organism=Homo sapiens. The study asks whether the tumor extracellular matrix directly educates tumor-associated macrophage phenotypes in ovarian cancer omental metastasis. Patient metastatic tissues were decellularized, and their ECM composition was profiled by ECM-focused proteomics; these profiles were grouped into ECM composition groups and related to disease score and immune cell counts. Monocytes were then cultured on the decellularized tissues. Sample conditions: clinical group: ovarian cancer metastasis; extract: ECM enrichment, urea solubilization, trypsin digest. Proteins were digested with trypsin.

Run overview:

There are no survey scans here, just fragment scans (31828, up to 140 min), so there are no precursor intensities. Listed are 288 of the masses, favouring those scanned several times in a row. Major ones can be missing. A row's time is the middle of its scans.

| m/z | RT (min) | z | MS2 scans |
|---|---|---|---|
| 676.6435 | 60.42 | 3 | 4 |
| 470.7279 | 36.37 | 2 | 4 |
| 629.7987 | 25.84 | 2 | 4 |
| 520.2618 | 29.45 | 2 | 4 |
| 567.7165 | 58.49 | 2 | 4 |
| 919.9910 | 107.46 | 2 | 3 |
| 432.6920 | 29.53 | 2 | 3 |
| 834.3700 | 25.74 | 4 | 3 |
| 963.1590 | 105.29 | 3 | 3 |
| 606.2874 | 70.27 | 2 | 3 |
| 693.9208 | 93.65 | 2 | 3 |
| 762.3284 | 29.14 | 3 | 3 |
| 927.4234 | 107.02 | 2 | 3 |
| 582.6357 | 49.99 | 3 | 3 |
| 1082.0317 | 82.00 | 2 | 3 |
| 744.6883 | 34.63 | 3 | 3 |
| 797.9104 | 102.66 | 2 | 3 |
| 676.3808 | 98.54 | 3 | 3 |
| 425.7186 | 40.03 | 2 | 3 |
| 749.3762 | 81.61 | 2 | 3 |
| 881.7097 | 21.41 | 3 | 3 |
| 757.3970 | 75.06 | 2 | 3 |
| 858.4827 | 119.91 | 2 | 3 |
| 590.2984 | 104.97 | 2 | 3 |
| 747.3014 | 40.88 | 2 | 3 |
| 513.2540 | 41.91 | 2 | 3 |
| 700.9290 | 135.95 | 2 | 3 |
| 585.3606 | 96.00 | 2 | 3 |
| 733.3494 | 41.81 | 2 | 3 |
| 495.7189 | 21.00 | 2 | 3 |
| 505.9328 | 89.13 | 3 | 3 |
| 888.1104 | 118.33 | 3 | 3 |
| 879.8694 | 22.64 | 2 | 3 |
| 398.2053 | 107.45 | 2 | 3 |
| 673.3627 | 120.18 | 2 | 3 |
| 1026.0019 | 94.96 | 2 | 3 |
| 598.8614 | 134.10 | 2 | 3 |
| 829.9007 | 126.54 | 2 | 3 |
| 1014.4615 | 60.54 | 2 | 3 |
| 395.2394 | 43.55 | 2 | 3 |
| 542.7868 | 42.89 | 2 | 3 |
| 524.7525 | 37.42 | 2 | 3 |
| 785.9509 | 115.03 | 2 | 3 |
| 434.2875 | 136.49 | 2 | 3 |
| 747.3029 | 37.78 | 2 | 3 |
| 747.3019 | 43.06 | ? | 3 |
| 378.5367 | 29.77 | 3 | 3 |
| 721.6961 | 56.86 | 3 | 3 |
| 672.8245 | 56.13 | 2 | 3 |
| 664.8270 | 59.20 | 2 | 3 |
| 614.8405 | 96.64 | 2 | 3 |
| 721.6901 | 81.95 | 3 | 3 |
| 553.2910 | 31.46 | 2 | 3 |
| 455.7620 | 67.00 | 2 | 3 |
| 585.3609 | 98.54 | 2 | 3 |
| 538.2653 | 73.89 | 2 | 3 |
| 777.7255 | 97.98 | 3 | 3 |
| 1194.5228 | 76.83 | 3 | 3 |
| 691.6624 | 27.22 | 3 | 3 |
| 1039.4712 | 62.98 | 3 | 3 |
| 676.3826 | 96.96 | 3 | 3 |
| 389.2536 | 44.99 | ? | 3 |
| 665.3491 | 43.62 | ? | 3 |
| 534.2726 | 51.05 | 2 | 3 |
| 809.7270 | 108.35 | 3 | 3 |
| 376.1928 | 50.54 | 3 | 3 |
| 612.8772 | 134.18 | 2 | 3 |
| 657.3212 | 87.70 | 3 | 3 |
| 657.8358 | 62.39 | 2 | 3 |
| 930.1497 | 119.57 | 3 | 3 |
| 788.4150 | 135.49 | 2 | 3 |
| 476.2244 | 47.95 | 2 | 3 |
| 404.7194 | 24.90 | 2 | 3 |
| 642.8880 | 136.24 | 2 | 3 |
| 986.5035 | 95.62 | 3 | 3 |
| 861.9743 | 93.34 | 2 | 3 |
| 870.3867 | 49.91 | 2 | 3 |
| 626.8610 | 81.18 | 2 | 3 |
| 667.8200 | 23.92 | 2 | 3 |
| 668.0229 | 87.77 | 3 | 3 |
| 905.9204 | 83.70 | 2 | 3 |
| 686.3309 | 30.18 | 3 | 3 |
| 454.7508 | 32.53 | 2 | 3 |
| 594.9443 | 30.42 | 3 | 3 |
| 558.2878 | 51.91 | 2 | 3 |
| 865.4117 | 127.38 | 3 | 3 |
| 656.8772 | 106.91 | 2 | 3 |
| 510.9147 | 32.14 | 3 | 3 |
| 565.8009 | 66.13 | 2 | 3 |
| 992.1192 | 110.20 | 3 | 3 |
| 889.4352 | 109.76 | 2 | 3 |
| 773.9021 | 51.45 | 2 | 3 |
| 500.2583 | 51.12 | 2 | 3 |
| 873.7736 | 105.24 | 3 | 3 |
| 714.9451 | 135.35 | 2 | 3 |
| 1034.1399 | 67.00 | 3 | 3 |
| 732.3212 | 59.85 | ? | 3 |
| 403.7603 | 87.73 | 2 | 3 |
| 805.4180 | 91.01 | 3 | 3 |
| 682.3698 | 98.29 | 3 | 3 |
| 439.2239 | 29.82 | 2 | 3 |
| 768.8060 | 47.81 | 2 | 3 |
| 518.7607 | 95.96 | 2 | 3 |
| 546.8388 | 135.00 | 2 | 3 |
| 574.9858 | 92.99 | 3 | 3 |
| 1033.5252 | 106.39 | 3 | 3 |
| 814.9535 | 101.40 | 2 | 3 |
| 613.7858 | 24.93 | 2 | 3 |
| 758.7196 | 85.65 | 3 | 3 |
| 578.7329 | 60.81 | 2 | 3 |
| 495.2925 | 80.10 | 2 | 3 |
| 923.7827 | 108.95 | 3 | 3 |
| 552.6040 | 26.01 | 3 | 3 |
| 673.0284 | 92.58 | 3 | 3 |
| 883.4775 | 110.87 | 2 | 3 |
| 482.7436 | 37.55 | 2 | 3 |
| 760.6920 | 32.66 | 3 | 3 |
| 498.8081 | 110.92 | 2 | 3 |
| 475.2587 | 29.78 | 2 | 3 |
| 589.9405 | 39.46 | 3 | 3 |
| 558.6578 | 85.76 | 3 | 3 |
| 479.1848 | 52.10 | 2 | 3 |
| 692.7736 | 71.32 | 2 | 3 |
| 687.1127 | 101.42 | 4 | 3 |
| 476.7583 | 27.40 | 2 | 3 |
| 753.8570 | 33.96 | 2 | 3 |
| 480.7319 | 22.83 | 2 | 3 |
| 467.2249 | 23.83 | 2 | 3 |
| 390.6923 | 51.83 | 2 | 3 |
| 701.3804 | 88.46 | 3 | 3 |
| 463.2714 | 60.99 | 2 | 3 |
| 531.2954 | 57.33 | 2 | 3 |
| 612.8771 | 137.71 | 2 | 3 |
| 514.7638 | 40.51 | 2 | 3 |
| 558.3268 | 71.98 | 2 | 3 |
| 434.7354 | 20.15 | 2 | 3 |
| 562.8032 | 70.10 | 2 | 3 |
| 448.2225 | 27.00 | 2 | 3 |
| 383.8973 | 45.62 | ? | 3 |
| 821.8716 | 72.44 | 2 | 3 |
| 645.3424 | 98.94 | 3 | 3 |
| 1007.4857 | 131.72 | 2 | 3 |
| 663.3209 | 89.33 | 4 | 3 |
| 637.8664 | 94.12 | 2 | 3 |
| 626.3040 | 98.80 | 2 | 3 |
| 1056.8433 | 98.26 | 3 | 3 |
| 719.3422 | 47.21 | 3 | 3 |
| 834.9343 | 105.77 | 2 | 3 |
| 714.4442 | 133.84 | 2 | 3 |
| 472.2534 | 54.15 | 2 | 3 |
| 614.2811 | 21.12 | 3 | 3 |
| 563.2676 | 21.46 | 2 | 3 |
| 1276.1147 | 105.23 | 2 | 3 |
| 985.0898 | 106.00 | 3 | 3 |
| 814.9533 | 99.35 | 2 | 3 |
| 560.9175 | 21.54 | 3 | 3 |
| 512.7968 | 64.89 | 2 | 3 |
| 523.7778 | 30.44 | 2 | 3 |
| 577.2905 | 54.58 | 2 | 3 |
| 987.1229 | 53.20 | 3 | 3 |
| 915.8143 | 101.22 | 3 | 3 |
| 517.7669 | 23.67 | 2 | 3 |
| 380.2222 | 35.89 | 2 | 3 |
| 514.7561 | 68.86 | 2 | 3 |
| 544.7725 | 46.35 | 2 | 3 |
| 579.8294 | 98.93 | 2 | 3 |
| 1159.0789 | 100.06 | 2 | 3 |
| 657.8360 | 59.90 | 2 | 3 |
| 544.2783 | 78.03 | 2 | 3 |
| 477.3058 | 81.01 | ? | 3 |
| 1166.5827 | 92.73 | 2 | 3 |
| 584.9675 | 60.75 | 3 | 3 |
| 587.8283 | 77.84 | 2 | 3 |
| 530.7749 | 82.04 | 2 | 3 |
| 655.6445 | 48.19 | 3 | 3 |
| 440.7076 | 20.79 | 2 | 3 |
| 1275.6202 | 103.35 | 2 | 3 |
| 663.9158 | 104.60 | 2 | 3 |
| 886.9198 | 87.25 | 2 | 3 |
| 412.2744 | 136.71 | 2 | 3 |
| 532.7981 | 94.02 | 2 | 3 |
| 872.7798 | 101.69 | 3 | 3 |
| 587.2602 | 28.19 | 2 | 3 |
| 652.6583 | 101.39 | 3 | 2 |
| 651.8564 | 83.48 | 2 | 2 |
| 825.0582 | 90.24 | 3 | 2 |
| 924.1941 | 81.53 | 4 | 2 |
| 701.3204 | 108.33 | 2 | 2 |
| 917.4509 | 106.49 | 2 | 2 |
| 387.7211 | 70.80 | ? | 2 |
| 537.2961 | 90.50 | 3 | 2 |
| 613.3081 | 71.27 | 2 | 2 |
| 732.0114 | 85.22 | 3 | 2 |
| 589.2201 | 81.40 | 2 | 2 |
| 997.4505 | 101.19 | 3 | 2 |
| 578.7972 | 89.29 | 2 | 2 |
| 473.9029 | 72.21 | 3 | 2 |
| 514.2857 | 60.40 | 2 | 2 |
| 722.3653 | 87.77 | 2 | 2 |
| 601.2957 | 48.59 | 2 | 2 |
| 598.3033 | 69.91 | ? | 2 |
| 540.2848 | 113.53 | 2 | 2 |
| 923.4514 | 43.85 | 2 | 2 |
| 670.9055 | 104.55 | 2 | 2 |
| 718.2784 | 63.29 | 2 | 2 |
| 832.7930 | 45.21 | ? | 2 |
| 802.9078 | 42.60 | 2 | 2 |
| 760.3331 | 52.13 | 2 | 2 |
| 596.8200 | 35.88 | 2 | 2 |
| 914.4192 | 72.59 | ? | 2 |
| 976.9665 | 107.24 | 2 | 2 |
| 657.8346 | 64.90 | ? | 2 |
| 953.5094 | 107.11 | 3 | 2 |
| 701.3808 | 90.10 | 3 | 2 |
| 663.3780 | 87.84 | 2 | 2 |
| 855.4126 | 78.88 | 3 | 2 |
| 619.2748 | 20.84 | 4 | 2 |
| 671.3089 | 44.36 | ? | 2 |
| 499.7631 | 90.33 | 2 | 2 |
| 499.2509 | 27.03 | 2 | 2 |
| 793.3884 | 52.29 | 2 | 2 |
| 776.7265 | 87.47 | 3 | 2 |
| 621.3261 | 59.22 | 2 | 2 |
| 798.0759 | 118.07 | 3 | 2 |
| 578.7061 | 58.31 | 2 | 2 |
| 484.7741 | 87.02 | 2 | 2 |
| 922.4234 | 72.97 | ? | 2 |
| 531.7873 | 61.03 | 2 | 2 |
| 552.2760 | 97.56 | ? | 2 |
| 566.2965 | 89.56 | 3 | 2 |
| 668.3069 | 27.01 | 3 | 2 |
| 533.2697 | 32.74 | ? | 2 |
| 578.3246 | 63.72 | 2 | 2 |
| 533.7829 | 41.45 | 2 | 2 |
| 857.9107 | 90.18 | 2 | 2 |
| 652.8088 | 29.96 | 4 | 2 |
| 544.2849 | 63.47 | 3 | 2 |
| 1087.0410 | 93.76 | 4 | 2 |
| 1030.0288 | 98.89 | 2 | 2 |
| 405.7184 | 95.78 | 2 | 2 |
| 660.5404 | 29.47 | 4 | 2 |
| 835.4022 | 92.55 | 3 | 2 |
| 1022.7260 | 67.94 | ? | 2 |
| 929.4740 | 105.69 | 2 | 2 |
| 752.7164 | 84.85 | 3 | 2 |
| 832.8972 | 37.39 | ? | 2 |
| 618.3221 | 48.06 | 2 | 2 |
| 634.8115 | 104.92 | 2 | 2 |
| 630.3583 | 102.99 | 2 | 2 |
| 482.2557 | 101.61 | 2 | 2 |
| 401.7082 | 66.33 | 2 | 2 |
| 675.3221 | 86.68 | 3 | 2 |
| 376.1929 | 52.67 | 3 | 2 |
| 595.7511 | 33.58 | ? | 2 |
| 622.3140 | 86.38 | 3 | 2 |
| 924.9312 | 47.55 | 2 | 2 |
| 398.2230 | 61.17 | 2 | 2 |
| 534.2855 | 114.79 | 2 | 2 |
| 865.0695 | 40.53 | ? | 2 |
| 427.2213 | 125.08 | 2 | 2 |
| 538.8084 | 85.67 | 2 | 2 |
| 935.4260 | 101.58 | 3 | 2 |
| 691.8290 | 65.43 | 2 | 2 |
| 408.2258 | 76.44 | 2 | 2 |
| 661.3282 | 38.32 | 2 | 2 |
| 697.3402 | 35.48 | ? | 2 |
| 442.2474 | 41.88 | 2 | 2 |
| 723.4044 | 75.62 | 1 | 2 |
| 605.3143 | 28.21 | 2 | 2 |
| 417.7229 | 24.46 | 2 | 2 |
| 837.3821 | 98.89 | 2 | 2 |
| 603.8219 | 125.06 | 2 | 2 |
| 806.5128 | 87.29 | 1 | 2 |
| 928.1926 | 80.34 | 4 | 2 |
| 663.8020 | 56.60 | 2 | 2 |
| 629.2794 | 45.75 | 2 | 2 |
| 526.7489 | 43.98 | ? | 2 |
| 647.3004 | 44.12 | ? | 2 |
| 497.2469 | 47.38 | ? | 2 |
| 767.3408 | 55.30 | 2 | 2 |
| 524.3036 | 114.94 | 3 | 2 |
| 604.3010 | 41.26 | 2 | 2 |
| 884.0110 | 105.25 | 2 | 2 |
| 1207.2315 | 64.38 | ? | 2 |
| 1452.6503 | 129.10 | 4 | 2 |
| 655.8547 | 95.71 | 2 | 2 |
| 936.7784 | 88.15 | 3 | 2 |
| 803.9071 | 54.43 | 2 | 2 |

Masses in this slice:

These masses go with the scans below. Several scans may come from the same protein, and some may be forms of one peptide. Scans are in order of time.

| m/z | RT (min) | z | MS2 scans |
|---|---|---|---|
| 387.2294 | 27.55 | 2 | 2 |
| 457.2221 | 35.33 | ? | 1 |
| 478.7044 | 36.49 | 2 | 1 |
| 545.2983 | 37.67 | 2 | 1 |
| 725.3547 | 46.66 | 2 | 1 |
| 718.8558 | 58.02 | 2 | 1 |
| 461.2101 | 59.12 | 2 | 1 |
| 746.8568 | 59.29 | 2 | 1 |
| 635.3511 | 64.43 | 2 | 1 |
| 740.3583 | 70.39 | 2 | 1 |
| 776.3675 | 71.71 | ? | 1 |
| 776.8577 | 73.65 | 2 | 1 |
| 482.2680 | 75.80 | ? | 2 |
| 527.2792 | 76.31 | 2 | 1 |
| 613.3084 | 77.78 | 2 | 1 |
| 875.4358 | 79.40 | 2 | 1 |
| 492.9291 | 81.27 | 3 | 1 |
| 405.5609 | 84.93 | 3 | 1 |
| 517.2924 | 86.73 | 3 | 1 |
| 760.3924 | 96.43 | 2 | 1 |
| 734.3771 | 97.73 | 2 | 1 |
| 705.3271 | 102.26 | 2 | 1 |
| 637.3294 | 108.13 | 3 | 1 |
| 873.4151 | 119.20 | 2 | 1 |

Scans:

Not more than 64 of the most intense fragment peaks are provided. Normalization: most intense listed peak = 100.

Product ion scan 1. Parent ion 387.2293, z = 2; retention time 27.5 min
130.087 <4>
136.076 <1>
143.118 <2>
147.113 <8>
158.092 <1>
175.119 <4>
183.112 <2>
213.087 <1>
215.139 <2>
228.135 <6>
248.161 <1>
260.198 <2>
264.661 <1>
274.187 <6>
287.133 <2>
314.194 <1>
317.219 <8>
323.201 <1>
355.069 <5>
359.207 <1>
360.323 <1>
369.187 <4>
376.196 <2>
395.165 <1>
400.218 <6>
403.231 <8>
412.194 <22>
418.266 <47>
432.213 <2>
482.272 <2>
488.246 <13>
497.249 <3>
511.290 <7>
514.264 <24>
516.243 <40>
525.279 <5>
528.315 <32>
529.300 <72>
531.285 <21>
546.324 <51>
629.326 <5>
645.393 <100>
Match: GAVQTGLK (99%)
Peak annotations: y1-NH3+ at 130.087, y1+ at 147.113, b3+ at 228.135, y2+ at 260.198, y5-H2O++ at 264.661, internal-QTG at 287.133, y6-H2O++ at 314.194, y3+ at 317.219, y6++ at 323.201, internal-AVQT at 400.218, y4+ at 418.266, b6+ at 514.264, y5-H2O+ at 528.315, y5-NH3+ at 529.300, y5+ at 546.324, y6+ at 645.393

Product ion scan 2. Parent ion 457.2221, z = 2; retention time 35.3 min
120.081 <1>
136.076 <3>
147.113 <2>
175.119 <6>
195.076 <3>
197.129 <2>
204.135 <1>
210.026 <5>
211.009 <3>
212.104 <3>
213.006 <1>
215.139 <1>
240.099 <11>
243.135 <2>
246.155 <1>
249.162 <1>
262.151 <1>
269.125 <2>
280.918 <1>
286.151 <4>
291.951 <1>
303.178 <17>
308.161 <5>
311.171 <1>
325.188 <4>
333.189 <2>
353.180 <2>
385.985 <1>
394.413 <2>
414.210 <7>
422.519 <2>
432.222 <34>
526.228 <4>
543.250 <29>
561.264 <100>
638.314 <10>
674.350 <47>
Match: (pyro)-QQIEEQR (98%)
Peak annotations: y1+ at 175.119, a2+ at 212.104, internal-IE-CO at 215.139, b2+ at 240.099, internal-IE at 243.135, y2-NH3+ at 286.151, y2+ at 303.178, a3+ at 325.188, b3+ at 353.180, y3-H2O+ at 414.210, y3+ at 432.222, y4-H2O+ at 543.250, y4+ at 561.264, y5+ at 674.350

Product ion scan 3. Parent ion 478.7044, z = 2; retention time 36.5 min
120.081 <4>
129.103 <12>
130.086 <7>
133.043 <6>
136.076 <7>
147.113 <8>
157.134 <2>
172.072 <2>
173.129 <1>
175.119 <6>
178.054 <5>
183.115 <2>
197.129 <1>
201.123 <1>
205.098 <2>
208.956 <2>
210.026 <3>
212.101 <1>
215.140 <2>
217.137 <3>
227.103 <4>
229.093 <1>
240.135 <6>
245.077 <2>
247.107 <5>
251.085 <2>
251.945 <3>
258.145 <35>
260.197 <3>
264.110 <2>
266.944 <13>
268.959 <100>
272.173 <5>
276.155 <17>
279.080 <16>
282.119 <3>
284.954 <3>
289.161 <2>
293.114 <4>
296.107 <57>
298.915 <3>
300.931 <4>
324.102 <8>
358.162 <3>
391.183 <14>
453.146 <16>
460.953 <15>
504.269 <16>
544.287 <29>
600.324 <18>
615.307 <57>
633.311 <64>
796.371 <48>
Match: C(cam)YELDEK (99%)
Peak annotations: y1-H2O+ at 129.103, y1-NH3+ at 130.086, a1+ at 133.043, immonium Y at 136.076, y1+ at 147.113, internal-DE at 245.077, y2-H2O+ at 258.145, y2+ at 276.155, internal-YE at 293.114, a2+ at 296.107, b2+ at 324.102, internal-ELD at 358.162, y3+ at 391.183, b3+ at 453.146, y4+ at 504.269, y5-H2O+ at 615.307, y5+ at 633.311, y6+ at 796.371

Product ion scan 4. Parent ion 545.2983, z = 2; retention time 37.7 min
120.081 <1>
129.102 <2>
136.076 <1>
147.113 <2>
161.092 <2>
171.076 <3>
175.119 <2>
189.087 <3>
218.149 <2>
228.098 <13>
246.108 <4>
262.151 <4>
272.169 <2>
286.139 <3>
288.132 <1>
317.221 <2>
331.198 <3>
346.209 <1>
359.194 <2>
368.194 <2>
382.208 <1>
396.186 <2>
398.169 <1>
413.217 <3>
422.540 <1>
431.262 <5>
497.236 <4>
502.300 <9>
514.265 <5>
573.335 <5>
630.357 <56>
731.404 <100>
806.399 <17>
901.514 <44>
Match: STGLTGAANVAK (99%)
Peak annotations: y1-H2O+ at 129.102, y1+ at 147.113, a2+ at 161.092, b2-H2O+ at 171.076, b2+ at 189.087, y2+ at 218.149, b3-H2O+ at 228.098, b3+ at 246.108, y3+ at 317.221, a4+ at 331.198, b4+ at 359.194, y4+ at 431.262, y5+ at 502.300, y6+ at 573.335, y7+ at 630.357, y8+ at 731.404, y10+ at 901.514

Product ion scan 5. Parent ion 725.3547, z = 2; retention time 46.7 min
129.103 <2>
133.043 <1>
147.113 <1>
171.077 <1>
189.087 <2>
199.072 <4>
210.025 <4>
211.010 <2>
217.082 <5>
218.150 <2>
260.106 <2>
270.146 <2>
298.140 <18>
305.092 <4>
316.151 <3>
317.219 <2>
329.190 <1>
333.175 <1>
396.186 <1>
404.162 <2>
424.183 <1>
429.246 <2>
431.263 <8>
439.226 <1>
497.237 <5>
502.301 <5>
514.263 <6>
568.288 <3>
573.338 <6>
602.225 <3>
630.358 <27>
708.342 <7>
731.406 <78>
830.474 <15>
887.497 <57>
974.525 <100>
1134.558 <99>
Match: DTVC(cam)SGVTGAANVAK (99%)
Peak annotations: y1-H2O+ at 129.103, immonium C(cam) at 133.043, y1+ at 147.113, a2+ at 189.087, b2-H2O+ at 199.072, b2+ at 217.082, y2+ at 218.150, internal-VC(cam) at 260.106, b3-H2O+ at 298.140, internal-C(cam)SG at 305.092, b3+ at 316.151, y3+ at 317.219, internal-VC(cam)SG at 404.162, y4+ at 431.263, y5+ at 502.301, y6+ at 573.338, b6-H2O+ at 602.225, y7+ at 630.358, y8+ at 731.406, y9+ at 830.474, y10+ at 887.497, y11+ at 974.525, y12+ at 1134.558

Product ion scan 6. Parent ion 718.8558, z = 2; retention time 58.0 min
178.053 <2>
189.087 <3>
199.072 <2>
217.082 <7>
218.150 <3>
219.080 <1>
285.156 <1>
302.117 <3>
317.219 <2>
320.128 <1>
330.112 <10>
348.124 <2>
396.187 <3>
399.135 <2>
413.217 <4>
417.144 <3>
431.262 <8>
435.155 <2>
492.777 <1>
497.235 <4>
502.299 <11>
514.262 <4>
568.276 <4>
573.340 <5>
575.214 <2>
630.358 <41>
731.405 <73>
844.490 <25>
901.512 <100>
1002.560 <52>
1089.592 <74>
Against scan 4, the neutral mass is about 347.12 Da heavier. Recurring here: that scan's y2+, y3+, y4+, y5+, y6+, y7+, y8+ and y10+.
Match: DTMSTGLTGAANVAK (99%)
Peak annotations: a2+ at 189.087, b2-H2O+ at 199.072, b2+ at 217.082, y2+ at 218.150, internal-MS at 219.080, internal-ANV at 285.156, y3+ at 317.219, a3+ at 320.128, b3-H2O+ at 330.112, b3+ at 348.124, b4-H2O+ at 417.144, y4+ at 431.262, b4+ at 435.155, y11-H2O++ at 492.777, y5+ at 502.299, y6+ at 573.340, b6-H2O+ at 575.214, y7+ at 630.358, y8+ at 731.405, y9+ at 844.490, y10+ at 901.512, y11+ at 1002.560, y12+ at 1089.592

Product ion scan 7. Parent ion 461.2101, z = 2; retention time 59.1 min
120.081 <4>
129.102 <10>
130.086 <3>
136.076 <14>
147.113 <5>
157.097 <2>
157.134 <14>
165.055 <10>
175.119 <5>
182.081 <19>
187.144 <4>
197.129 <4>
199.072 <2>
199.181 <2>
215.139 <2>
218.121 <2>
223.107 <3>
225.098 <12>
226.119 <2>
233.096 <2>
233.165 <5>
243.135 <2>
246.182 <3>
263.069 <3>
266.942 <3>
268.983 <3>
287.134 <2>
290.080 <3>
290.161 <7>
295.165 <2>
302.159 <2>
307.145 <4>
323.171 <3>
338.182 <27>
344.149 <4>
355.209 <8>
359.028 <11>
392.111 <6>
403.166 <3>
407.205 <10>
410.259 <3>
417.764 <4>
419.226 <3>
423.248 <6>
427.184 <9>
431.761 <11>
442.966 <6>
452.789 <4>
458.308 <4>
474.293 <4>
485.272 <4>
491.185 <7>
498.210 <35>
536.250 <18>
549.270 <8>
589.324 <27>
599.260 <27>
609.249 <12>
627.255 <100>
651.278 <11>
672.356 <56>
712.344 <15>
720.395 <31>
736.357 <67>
Match: HSLC(cam)ELY (90%)
Peak annotations: immonium Y at 136.076, y1+ at 182.081, b2+ at 225.098, y2+ at 295.165, b3+ at 338.182, internal-LC(cam)E at 403.166, b4+ at 498.210, a5+ at 599.260, b5-H2O+ at 609.249, b5+ at 627.255

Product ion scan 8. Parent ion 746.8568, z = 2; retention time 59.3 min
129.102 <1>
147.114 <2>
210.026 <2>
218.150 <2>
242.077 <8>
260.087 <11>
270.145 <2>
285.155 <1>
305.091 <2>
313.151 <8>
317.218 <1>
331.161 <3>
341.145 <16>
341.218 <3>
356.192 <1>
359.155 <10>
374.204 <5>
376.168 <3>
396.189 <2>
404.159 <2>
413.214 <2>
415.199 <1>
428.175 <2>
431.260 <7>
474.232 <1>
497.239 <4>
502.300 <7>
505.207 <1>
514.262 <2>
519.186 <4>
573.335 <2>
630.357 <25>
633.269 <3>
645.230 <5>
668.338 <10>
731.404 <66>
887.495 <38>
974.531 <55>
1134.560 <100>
Compared with scan 5, the neutral mass is about 43.00 Da heavier. Recurring here: scan 5's y4+, y5+, y6+, y7+, y8+, y10+, y11+ and y12+. Shifted by that mass: that scan's b2+ to 260.087, b3+ to 359.155.
Match: (carb)-DTVC(cam)SGVTGAANVAK (85%) or anything else (15%)
Peak annotations: y1-H2O+ at 129.102, y1+ at 147.114, y2+ at 218.150, b2-H2O+ at 242.077, b2+ at 260.087, internal-ANV at 285.155, internal-C(cam)SG at 305.091, y3+ at 317.218, a3+ at 331.161, b3-H2O+ at 341.145, internal-AANV at 356.192, b3+ at 359.155, internal-VC(cam)SG at 404.159, y4+ at 431.260, y5+ at 502.300, b4+ at 519.186, y6+ at 573.335, y7+ at 630.357, b6-H2O+ at 645.230, y8+ at 731.404, y10+ at 887.495, y11+ at 974.531, y12+ at 1134.560

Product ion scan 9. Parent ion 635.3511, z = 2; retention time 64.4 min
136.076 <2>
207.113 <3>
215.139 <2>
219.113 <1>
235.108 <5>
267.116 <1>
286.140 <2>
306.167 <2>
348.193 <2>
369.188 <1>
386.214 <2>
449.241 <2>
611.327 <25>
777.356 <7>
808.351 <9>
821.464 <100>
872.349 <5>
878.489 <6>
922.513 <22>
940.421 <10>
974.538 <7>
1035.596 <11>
Match: AYLTPLPQPNR (99%)
Peak annotations: immonium Y at 136.076, a2+ at 207.113, internal-LT at 215.139, b2+ at 235.108, y5++ at 306.167, b3+ at 348.193, y3-NH3+ at 369.188, y3+ at 386.214, b4+ at 449.241, y5+ at 611.327, y7+ at 821.464, y8+ at 922.513, y9+ at 1035.596

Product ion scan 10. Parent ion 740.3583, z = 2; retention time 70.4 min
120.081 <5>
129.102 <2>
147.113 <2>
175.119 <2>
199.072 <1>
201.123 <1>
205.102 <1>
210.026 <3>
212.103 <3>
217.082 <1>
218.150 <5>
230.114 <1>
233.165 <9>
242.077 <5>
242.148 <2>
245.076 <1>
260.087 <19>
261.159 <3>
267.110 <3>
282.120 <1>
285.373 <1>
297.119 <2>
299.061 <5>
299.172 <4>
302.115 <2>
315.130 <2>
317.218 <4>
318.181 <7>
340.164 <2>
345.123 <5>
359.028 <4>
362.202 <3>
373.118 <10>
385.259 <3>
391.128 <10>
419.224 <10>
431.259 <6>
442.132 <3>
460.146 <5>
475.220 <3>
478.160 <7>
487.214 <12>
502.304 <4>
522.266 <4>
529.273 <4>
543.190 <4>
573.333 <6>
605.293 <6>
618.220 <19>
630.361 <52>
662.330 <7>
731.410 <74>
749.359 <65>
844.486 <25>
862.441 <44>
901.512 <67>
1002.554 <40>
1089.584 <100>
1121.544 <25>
Against scan 6, the neutral mass is about 43.00 Da heavier. The peaks in common include scan 6's y5+, y6+, y7+, y8+, y9+, y10+, y11+ and y12+. Shifted by that mass: scan 6's b2+ to 260.087, b3+ to 391.128, b4+ to 478.160.
Match: (carb)-DTMSTGLTGAANVAK (80%) or anything else (20%)
Peak annotations: y1-H2O+ at 129.102, y1+ at 147.113, y2-NH3+ at 201.123, internal-TGA-H2O at 212.103, y2+ at 218.150, internal-TGA at 230.114, b2-H2O+ at 242.077, b2+ at 260.087, y3+ at 317.218, b3-H2O+ at 373.118, b3+ at 391.128, y4+ at 431.259, b4-H2O+ at 460.146, b4+ at 478.160, y5+ at 502.304, y6+ at 573.333, b6-H2O+ at 618.220, y7+ at 630.361, y8+ at 731.410, y9+ at 844.486, y10+ at 901.512, y11+ at 1002.554, y12+ at 1089.584

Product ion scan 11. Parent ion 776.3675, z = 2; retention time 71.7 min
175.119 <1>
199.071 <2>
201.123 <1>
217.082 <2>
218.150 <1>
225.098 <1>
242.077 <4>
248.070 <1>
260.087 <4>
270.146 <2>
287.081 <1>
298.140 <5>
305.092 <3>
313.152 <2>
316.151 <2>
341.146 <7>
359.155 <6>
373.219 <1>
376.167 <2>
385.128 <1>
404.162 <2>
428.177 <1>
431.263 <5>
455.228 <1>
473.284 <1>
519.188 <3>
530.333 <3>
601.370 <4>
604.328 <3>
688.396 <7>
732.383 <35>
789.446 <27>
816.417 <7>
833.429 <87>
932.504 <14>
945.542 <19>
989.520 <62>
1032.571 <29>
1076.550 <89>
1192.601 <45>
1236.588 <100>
Match: DTVC(cam)SGVTGAMNLAR (99%)
Peak annotations: y1+ at 175.119, b2-H2O+ at 199.071, internal-TV at 201.123, b2+ at 217.082, internal-C(cam)S at 248.070, internal-C(cam)SG-H2O at 287.081, b3-H2O+ at 298.140, internal-C(cam)SG at 305.092, b3+ at 316.151, internal-VC(cam)SG at 404.162, y4+ at 473.284, y5+ at 604.328, y7+ at 732.383, y8+ at 833.429, y9+ at 932.504, y10+ at 989.520, y11+ at 1076.550, y12+ at 1236.588

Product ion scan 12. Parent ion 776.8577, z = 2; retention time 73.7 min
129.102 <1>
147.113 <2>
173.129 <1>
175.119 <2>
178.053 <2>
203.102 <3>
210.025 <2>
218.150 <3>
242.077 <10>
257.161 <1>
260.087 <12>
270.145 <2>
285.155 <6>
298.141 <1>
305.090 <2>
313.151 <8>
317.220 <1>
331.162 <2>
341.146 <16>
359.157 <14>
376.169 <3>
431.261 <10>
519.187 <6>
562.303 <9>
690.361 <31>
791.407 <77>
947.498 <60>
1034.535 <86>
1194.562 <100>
Match: (carb)-DTVC(cam)SGVTGAMNVAK (85%) or anything else (15%)
Peak annotations: y1-H2O+ at 129.102, y1+ at 147.113, y2+ at 218.150, b2-H2O+ at 242.077, b2+ at 260.087, internal-NVA at 285.155, internal-C(cam)SG at 305.090, y3+ at 317.220, a3+ at 331.162, b3-H2O+ at 341.146, b3+ at 359.157, y4+ at 431.261, b4+ at 519.187, y5+ at 562.303, y7+ at 690.361, y8+ at 791.407, y10+ at 947.498, y11+ at 1034.535, y12+ at 1194.562

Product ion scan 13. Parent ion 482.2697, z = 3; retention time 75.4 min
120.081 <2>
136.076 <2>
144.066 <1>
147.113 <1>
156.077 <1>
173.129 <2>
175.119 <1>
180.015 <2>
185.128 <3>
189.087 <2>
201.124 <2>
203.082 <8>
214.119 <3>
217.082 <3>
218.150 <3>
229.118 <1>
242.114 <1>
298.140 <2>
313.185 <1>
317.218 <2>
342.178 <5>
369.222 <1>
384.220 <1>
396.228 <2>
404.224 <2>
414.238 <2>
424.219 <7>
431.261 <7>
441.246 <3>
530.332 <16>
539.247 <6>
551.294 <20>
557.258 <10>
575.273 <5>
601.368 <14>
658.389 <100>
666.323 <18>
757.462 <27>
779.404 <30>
Match: DTVTTGLVGAVNVAK (99%)
Peak annotations: y1+ at 147.113, a2+ at 189.087, y2-NH3+ at 201.124, internal-VN at 214.119, b2+ at 217.082, y2+ at 218.150, b3-H2O+ at 298.140, y3+ at 317.218, internal-GAVN at 342.178, y4-NH3+ at 414.238, y4+ at 431.261, y5+ at 530.332, b6-H2O+ at 557.258, b6+ at 575.273, y6+ at 601.368, y7+ at 658.389, y8+ at 757.462

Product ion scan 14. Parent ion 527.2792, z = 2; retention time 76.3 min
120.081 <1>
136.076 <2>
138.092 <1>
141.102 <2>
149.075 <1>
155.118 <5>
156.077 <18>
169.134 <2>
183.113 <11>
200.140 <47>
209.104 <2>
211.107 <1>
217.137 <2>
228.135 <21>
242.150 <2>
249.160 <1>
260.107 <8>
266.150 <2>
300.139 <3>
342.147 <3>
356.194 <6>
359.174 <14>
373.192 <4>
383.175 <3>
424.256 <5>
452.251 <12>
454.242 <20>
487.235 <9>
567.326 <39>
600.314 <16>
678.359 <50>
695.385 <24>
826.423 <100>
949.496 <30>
Match: NLMQLNLAH (99%)
Peak annotations: y1+ at 156.077, a2+ at 200.140, y2-H2O+ at 209.104, b2-NH3+ at 211.107, b2+ at 228.135, internal-QL at 242.150, internal-MQ at 260.107, b3-NH3+ at 342.147, internal-QLN at 356.194, b3+ at 359.174, internal-LMQ at 373.192, y4+ at 454.242, b4+ at 487.235, y5+ at 567.326, b5+ at 600.314, y6-NH3+ at 678.359, y6+ at 695.385, y7+ at 826.423

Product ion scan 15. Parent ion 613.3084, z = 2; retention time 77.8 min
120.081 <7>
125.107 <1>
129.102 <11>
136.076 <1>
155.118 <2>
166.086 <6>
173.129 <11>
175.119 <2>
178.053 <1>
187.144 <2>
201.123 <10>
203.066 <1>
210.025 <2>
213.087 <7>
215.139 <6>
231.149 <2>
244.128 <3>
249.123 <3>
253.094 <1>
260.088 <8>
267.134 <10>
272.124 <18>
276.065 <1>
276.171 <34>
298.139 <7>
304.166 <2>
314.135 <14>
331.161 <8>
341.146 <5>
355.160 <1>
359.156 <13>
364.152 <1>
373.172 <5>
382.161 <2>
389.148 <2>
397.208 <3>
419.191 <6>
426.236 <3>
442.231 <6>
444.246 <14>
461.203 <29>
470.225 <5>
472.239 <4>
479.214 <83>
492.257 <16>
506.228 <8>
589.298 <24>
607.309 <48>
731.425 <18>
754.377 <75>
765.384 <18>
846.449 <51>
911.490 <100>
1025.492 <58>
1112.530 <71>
Match: LSDGVFKPDTF (99%)
Peak annotations: immonium F at 120.081, y1+ at 166.086, a2+ at 173.129, b2+ at 201.123, internal-SD at 203.066, internal-PD at 213.087, y2-H2O+ at 249.123, internal-SDG at 260.088, y2+ at 267.134, internal-DGV at 272.124, internal-FK at 276.171, b3-H2O+ at 298.139, internal-GVF at 304.166, internal-PDT at 314.135, b4-H2O+ at 355.160, internal-SDGV at 359.156, y3-H2O+ at 364.152, b4+ at 373.172, y3+ at 382.161, internal-DGVF at 419.191, internal-KPDT at 442.231, a5+ at 444.246, y4-H2O+ at 461.203, b5+ at 472.239, y4+ at 479.214, y5-H2O+ at 589.298, y5+ at 607.309, y6+ at 754.377, y9+ at 1025.492, y10+ at 1112.530

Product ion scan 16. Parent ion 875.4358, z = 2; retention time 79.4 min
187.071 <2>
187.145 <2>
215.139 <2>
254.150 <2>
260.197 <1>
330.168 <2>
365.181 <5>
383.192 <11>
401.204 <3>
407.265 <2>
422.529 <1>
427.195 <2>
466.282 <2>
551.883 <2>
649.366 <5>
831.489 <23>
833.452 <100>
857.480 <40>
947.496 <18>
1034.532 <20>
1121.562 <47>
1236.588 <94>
Match: EGITLN(deam)SSNPSGNAFLK (90%)
Peak annotations: b2+ at 187.071, internal-IT-CO at 187.145, internal-IT at 215.139, y2+ at 260.197, internal-TLN(deam) at 330.168, b4-H2O+ at 383.192, b4+ at 401.204, y3+ at 407.265, internal-PSGNA at 427.195, y6+ at 649.366, y8+ at 833.452, y9+ at 947.496, y10+ at 1034.532, y11+ at 1121.562, y12+ at 1236.588

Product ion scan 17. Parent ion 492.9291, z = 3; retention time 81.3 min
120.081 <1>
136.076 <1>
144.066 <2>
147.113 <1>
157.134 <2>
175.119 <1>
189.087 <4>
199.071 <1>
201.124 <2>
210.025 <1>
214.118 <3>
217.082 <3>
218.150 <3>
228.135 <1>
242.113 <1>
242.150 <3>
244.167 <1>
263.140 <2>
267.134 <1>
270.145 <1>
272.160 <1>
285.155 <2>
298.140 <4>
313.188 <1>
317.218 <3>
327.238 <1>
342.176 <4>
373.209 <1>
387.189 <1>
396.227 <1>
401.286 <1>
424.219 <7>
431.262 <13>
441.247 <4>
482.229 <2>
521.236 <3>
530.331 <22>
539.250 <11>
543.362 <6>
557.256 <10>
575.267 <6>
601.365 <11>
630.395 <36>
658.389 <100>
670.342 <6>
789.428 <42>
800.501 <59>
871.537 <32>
Match: DTVTTGLMGAVNVAK (99%)
Peak annotations: y1+ at 147.113, a2+ at 189.087, b2-H2O+ at 199.071, y2-NH3+ at 201.124, internal-VN at 214.118, b2+ at 217.082, y2+ at 218.150, internal-GAV at 228.135, internal-TGL at 272.160, internal-AVN at 285.155, b3-H2O+ at 298.140, internal-VNV at 313.188, y3+ at 317.218, internal-GAVN at 342.176, internal-TTGL at 373.209, y4+ at 431.262, y5+ at 530.331, b6-H2O+ at 557.256, b6+ at 575.267, y6+ at 601.365, y7+ at 658.389, b7-H2O+ at 670.342, y8+ at 789.428

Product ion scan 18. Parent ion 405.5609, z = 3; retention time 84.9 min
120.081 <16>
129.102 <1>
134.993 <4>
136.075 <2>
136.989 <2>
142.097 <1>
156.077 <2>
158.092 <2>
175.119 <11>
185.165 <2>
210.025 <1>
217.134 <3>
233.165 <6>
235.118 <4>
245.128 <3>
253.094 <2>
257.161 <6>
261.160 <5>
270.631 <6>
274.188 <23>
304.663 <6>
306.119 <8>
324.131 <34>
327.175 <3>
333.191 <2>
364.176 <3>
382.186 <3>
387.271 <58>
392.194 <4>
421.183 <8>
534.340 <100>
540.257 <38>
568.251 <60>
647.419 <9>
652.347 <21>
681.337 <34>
Match: ADHPFLFVIR (90%) or ADHPFLFIVR (10%)
Peak annotations (best match): immonium F at 120.081, y1-NH3+ at 158.092, y1+ at 175.119, internal-PF-CO at 217.134, internal-FL-CO at 233.165, internal-HP at 235.118, internal-PF at 245.128, internal-DH at 253.094, internal-FL at 261.160, b3-H2O+ at 306.119, b3+ at 324.131, internal-HPF at 382.186, y3+ at 387.271, b4+ at 421.183, y4+ at 534.340, a5+ at 540.257, b5+ at 568.251, y5+ at 647.419, b6+ at 681.337

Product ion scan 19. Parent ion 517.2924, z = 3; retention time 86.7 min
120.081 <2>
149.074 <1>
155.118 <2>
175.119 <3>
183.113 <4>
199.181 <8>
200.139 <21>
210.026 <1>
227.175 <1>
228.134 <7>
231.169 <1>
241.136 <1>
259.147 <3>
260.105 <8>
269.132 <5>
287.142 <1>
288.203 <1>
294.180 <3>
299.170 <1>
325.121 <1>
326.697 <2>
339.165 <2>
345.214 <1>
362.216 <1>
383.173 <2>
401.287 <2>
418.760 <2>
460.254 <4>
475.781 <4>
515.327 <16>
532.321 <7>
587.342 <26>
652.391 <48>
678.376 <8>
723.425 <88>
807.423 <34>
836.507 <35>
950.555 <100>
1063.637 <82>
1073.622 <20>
Compared with scan 14, the neutral mass is about 496.31 Da heavier. The peaks in common include scan 14's b2+. Shifted by that mass: that scan's y1+ to 652.391 (y5+ here), y4+ to 950.555 (y8+ here), y5+ to 1063.637 (y9+ here).
Match: NLMQLNLAHNILR (99%)
Peak annotations: y1+ at 175.119, internal-IL-CO at 199.181, a2+ at 200.139, internal-IL at 227.175, b2+ at 228.134, internal-MQ at 260.105, y2+ at 288.203, internal-NLA at 299.170, y5++ at 326.697, y6++ at 362.216, y3+ at 401.287, y7++ at 418.760, y8++ at 475.781, y4+ at 515.327, y9++ at 532.321, y5+ at 652.391, y6+ at 723.425, y7+ at 836.507, y8+ at 950.555, y9+ at 1063.637

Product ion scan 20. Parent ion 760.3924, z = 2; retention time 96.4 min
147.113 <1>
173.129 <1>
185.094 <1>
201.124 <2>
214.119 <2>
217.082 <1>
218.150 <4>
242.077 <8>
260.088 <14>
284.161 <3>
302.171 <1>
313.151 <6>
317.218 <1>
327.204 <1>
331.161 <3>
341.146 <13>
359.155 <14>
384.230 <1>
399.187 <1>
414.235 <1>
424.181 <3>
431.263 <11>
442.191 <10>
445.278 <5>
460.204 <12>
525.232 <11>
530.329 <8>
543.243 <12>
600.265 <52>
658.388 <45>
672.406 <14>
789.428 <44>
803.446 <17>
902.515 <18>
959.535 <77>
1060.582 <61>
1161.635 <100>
Relative to scan 17, this peptide measures about 43.00 Da heavier. The peaks in common include that scan's y1+, y2+, y3+, y4+, y5+, y7+ and y8+. Moved by the same mass: scan 17's b2+ to 260.088.
Match: (carb)-DTVTTGLMGAVNVAK (85%) or anything else (15%)
Peak annotations: y1+ at 147.113, y2-NH3+ at 201.124, internal-VN at 214.119, y2+ at 218.150, b2-H2O+ at 242.077, b2+ at 260.088, internal-TVT-H2O at 284.161, internal-TVT at 302.171, y3+ at 317.218, a3+ at 331.161, b3-H2O+ at 341.146, b3+ at 359.155, y4-NH3+ at 414.235, y4+ at 431.263, b4-H2O+ at 442.191, b4+ at 460.204, y5+ at 530.329, b5-H2O+ at 543.243, b6-H2O+ at 600.265, y7+ at 658.388, y8+ at 789.428, y9+ at 902.515, y10+ at 959.535, y11+ at 1060.582, y12+ at 1161.635

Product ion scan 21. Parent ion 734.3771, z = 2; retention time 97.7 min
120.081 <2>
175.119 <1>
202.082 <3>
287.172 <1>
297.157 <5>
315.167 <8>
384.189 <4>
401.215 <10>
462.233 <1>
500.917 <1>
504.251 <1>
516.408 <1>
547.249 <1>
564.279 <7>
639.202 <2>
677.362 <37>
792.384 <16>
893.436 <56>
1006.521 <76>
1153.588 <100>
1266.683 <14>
Match: NSLFLTDLYPER (99%)
Peak annotations: immonium F at 120.081, y1+ at 175.119, b2+ at 202.082, a3+ at 287.172, b3-H2O+ at 297.157, b3+ at 315.167, y3-NH3+ at 384.189, y3+ at 401.215, b4+ at 462.233, y4-NH3+ at 547.249, y4+ at 564.279, y5+ at 677.362, y6+ at 792.384, y7+ at 893.436, y8+ at 1006.521, y9+ at 1153.588, y10+ at 1266.683

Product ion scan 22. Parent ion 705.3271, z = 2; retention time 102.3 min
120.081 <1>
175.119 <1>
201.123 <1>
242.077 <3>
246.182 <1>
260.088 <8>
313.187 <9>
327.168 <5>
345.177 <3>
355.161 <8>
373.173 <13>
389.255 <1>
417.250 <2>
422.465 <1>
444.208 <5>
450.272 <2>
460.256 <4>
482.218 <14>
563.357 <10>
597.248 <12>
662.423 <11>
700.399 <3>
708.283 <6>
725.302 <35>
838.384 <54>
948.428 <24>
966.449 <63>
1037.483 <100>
Match: (carb)-DTLAQLQDC(cam)FR (85%) or anything else (15%)
Peak annotations: immonium F at 120.081, y1+ at 175.119, b2-H2O+ at 242.077, b2+ at 260.088, internal-LAQ at 313.187, a3+ at 345.177, b3-H2O+ at 355.161, b3+ at 373.173, b4+ at 444.208, y3+ at 482.218, y4+ at 597.248, y5-NH3+ at 708.283, y5+ at 725.302, y6+ at 838.384, y7-H2O+ at 948.428, y7+ at 966.449, y8+ at 1037.483

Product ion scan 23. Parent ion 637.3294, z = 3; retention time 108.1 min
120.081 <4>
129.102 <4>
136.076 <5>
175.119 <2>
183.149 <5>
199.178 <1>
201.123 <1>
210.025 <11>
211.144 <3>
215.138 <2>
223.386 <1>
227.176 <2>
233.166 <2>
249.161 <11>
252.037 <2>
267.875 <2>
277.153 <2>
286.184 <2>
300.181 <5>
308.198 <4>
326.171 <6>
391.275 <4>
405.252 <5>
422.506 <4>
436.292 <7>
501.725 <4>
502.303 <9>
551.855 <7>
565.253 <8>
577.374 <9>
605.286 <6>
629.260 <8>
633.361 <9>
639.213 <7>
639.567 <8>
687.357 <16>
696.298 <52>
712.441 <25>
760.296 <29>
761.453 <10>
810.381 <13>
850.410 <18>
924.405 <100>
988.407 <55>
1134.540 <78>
Match: YLKPPIPLDLMM(ox)C(cam)FR (90%) or YLKPPIPLDLM(ox)MC(cam)FR (5%)
Peak annotations (best match): immonium F at 120.081, immonium Y at 136.076, y1+ at 175.119, a2+ at 249.161, b2+ at 277.153, b5++ at 300.181, internal-PPI at 308.198, internal-PLD at 326.171, b3+ at 405.252, internal-LKPP at 436.292, b4+ at 502.303, y4-CH4SO+ at 565.253, y4+ at 629.260, internal-PPIPLD at 633.361, y5-CH4SO+ at 696.298, b6+ at 712.441, y5+ at 760.296, y7-CH4SO+ at 924.405, y7+ at 988.407, y9-CH4SO+ at 1134.540

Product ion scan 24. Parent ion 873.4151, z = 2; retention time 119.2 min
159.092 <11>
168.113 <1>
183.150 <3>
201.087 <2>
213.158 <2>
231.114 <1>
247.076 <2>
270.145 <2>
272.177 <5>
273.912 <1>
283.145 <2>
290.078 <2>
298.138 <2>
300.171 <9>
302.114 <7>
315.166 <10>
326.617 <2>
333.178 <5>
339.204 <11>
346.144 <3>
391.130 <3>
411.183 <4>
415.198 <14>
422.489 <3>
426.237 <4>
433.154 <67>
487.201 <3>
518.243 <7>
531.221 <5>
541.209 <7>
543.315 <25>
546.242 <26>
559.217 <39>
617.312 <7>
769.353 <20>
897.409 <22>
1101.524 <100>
Match: MDWLVPATC(cam)EPIQSV (90%)
Peak annotations: immonium W at 159.092, internal-LV at 213.158, b2+ at 247.076, internal-PAT at 270.145, internal-WL-CO at 272.177, internal-WL at 300.171, internal-DW at 302.114, y3-H2O+ at 315.166, y3+ at 333.178, internal-PIQ at 339.204, internal-TC(cam)E at 391.130, internal-DWL at 415.198, internal-PIQS at 426.237, b3+ at 433.154, a4+ at 518.243, y5+ at 543.315, b4+ at 546.242, internal-PATC(cam)E at 559.217, y10+ at 1101.524

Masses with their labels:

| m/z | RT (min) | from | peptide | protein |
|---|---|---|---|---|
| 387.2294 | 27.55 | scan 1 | GAVQTGLK | PLIN4 |
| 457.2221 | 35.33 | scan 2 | (pyro)-QQIEEQR | FLOT1 (or a close relative) |
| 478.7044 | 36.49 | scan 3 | C(cam)YELDEK | VTN |
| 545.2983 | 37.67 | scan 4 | STGLTGAANVAK | PLIN4 |
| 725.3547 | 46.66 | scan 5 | DTVC(cam)SGVTGAANVAK | PLIN4 |
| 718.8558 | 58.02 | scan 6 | DTMSTGLTGAANVAK | PLIN4 |
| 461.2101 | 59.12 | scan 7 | HSLC(cam)ELY | PLIN4 |
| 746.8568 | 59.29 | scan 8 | (carb)-DTVC(cam)SGVTGAANVAK | PLIN4 |
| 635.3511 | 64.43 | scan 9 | AYLTPLPQPNR | MGST1 |
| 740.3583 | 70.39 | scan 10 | (carb)-DTMSTGLTGAANVAK (uncertain) | PLIN4, if the peptide is right |
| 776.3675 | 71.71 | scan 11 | DTVC(cam)SGVTGAMNLAR | PLIN4 |
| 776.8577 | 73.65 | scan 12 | (carb)-DTVC(cam)SGVTGAMNVAK | PLIN4 |
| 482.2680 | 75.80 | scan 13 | DTVTTGLVGAVNVAK | PLIN4 |
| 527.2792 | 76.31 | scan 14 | NLMQLNLAH | PRELP |
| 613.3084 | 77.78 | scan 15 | LSDGVFKPDTF | PRELP |
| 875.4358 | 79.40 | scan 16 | EGITLN(deam)SSNPSGNAFLK | ENPEP |
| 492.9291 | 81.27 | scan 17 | DTVTTGLMGAVNVAK | PLIN4 |
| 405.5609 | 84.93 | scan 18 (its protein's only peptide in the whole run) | ADHPFLFVIR | SERPINB7 (rests on one peptide) |
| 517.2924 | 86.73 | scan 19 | NLMQLNLAHNILR | PRELP |
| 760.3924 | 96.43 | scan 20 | (carb)-DTVTTGLMGAVNVAK | PLIN4 |
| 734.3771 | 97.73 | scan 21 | NSLFLTDLYPER | SEPTIN2 |
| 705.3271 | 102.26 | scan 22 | (carb)-DTLAQLQDC(cam)FR | PLIN4 |
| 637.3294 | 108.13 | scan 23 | YLKPPIPLDLMM(ox)C(cam)FR (site uncertain) | PRELP |
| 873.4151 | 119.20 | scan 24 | MDWLVPATC(cam)EPIQSV | VTN |

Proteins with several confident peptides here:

- Scans 1, 4, 5, 6, 7, 8, 11, 12, 13, 17, 20 and 22: 10 peptides of Perilipin-4 (PLIN4, Q96Q06). These scans cover residues 269-283, 401-415, 434-448, 467-481, 599-613, 647-654, 698-712, 1223-1233 and 1307-1313 of its 1371 residues. Scan 10 may belong here too.
- Scans 3 and 24: 2 peptides of Vitronectin (VTN, P04004). These scans cover residues 180-186 and 422-436 of its 478 residues.
- Scans 14, 15, 19 and 23: 4 peptides of Prolargin (PRELP, P51888). These scans cover residues 207-217, 222-234 and 361-375 of its 382 residues.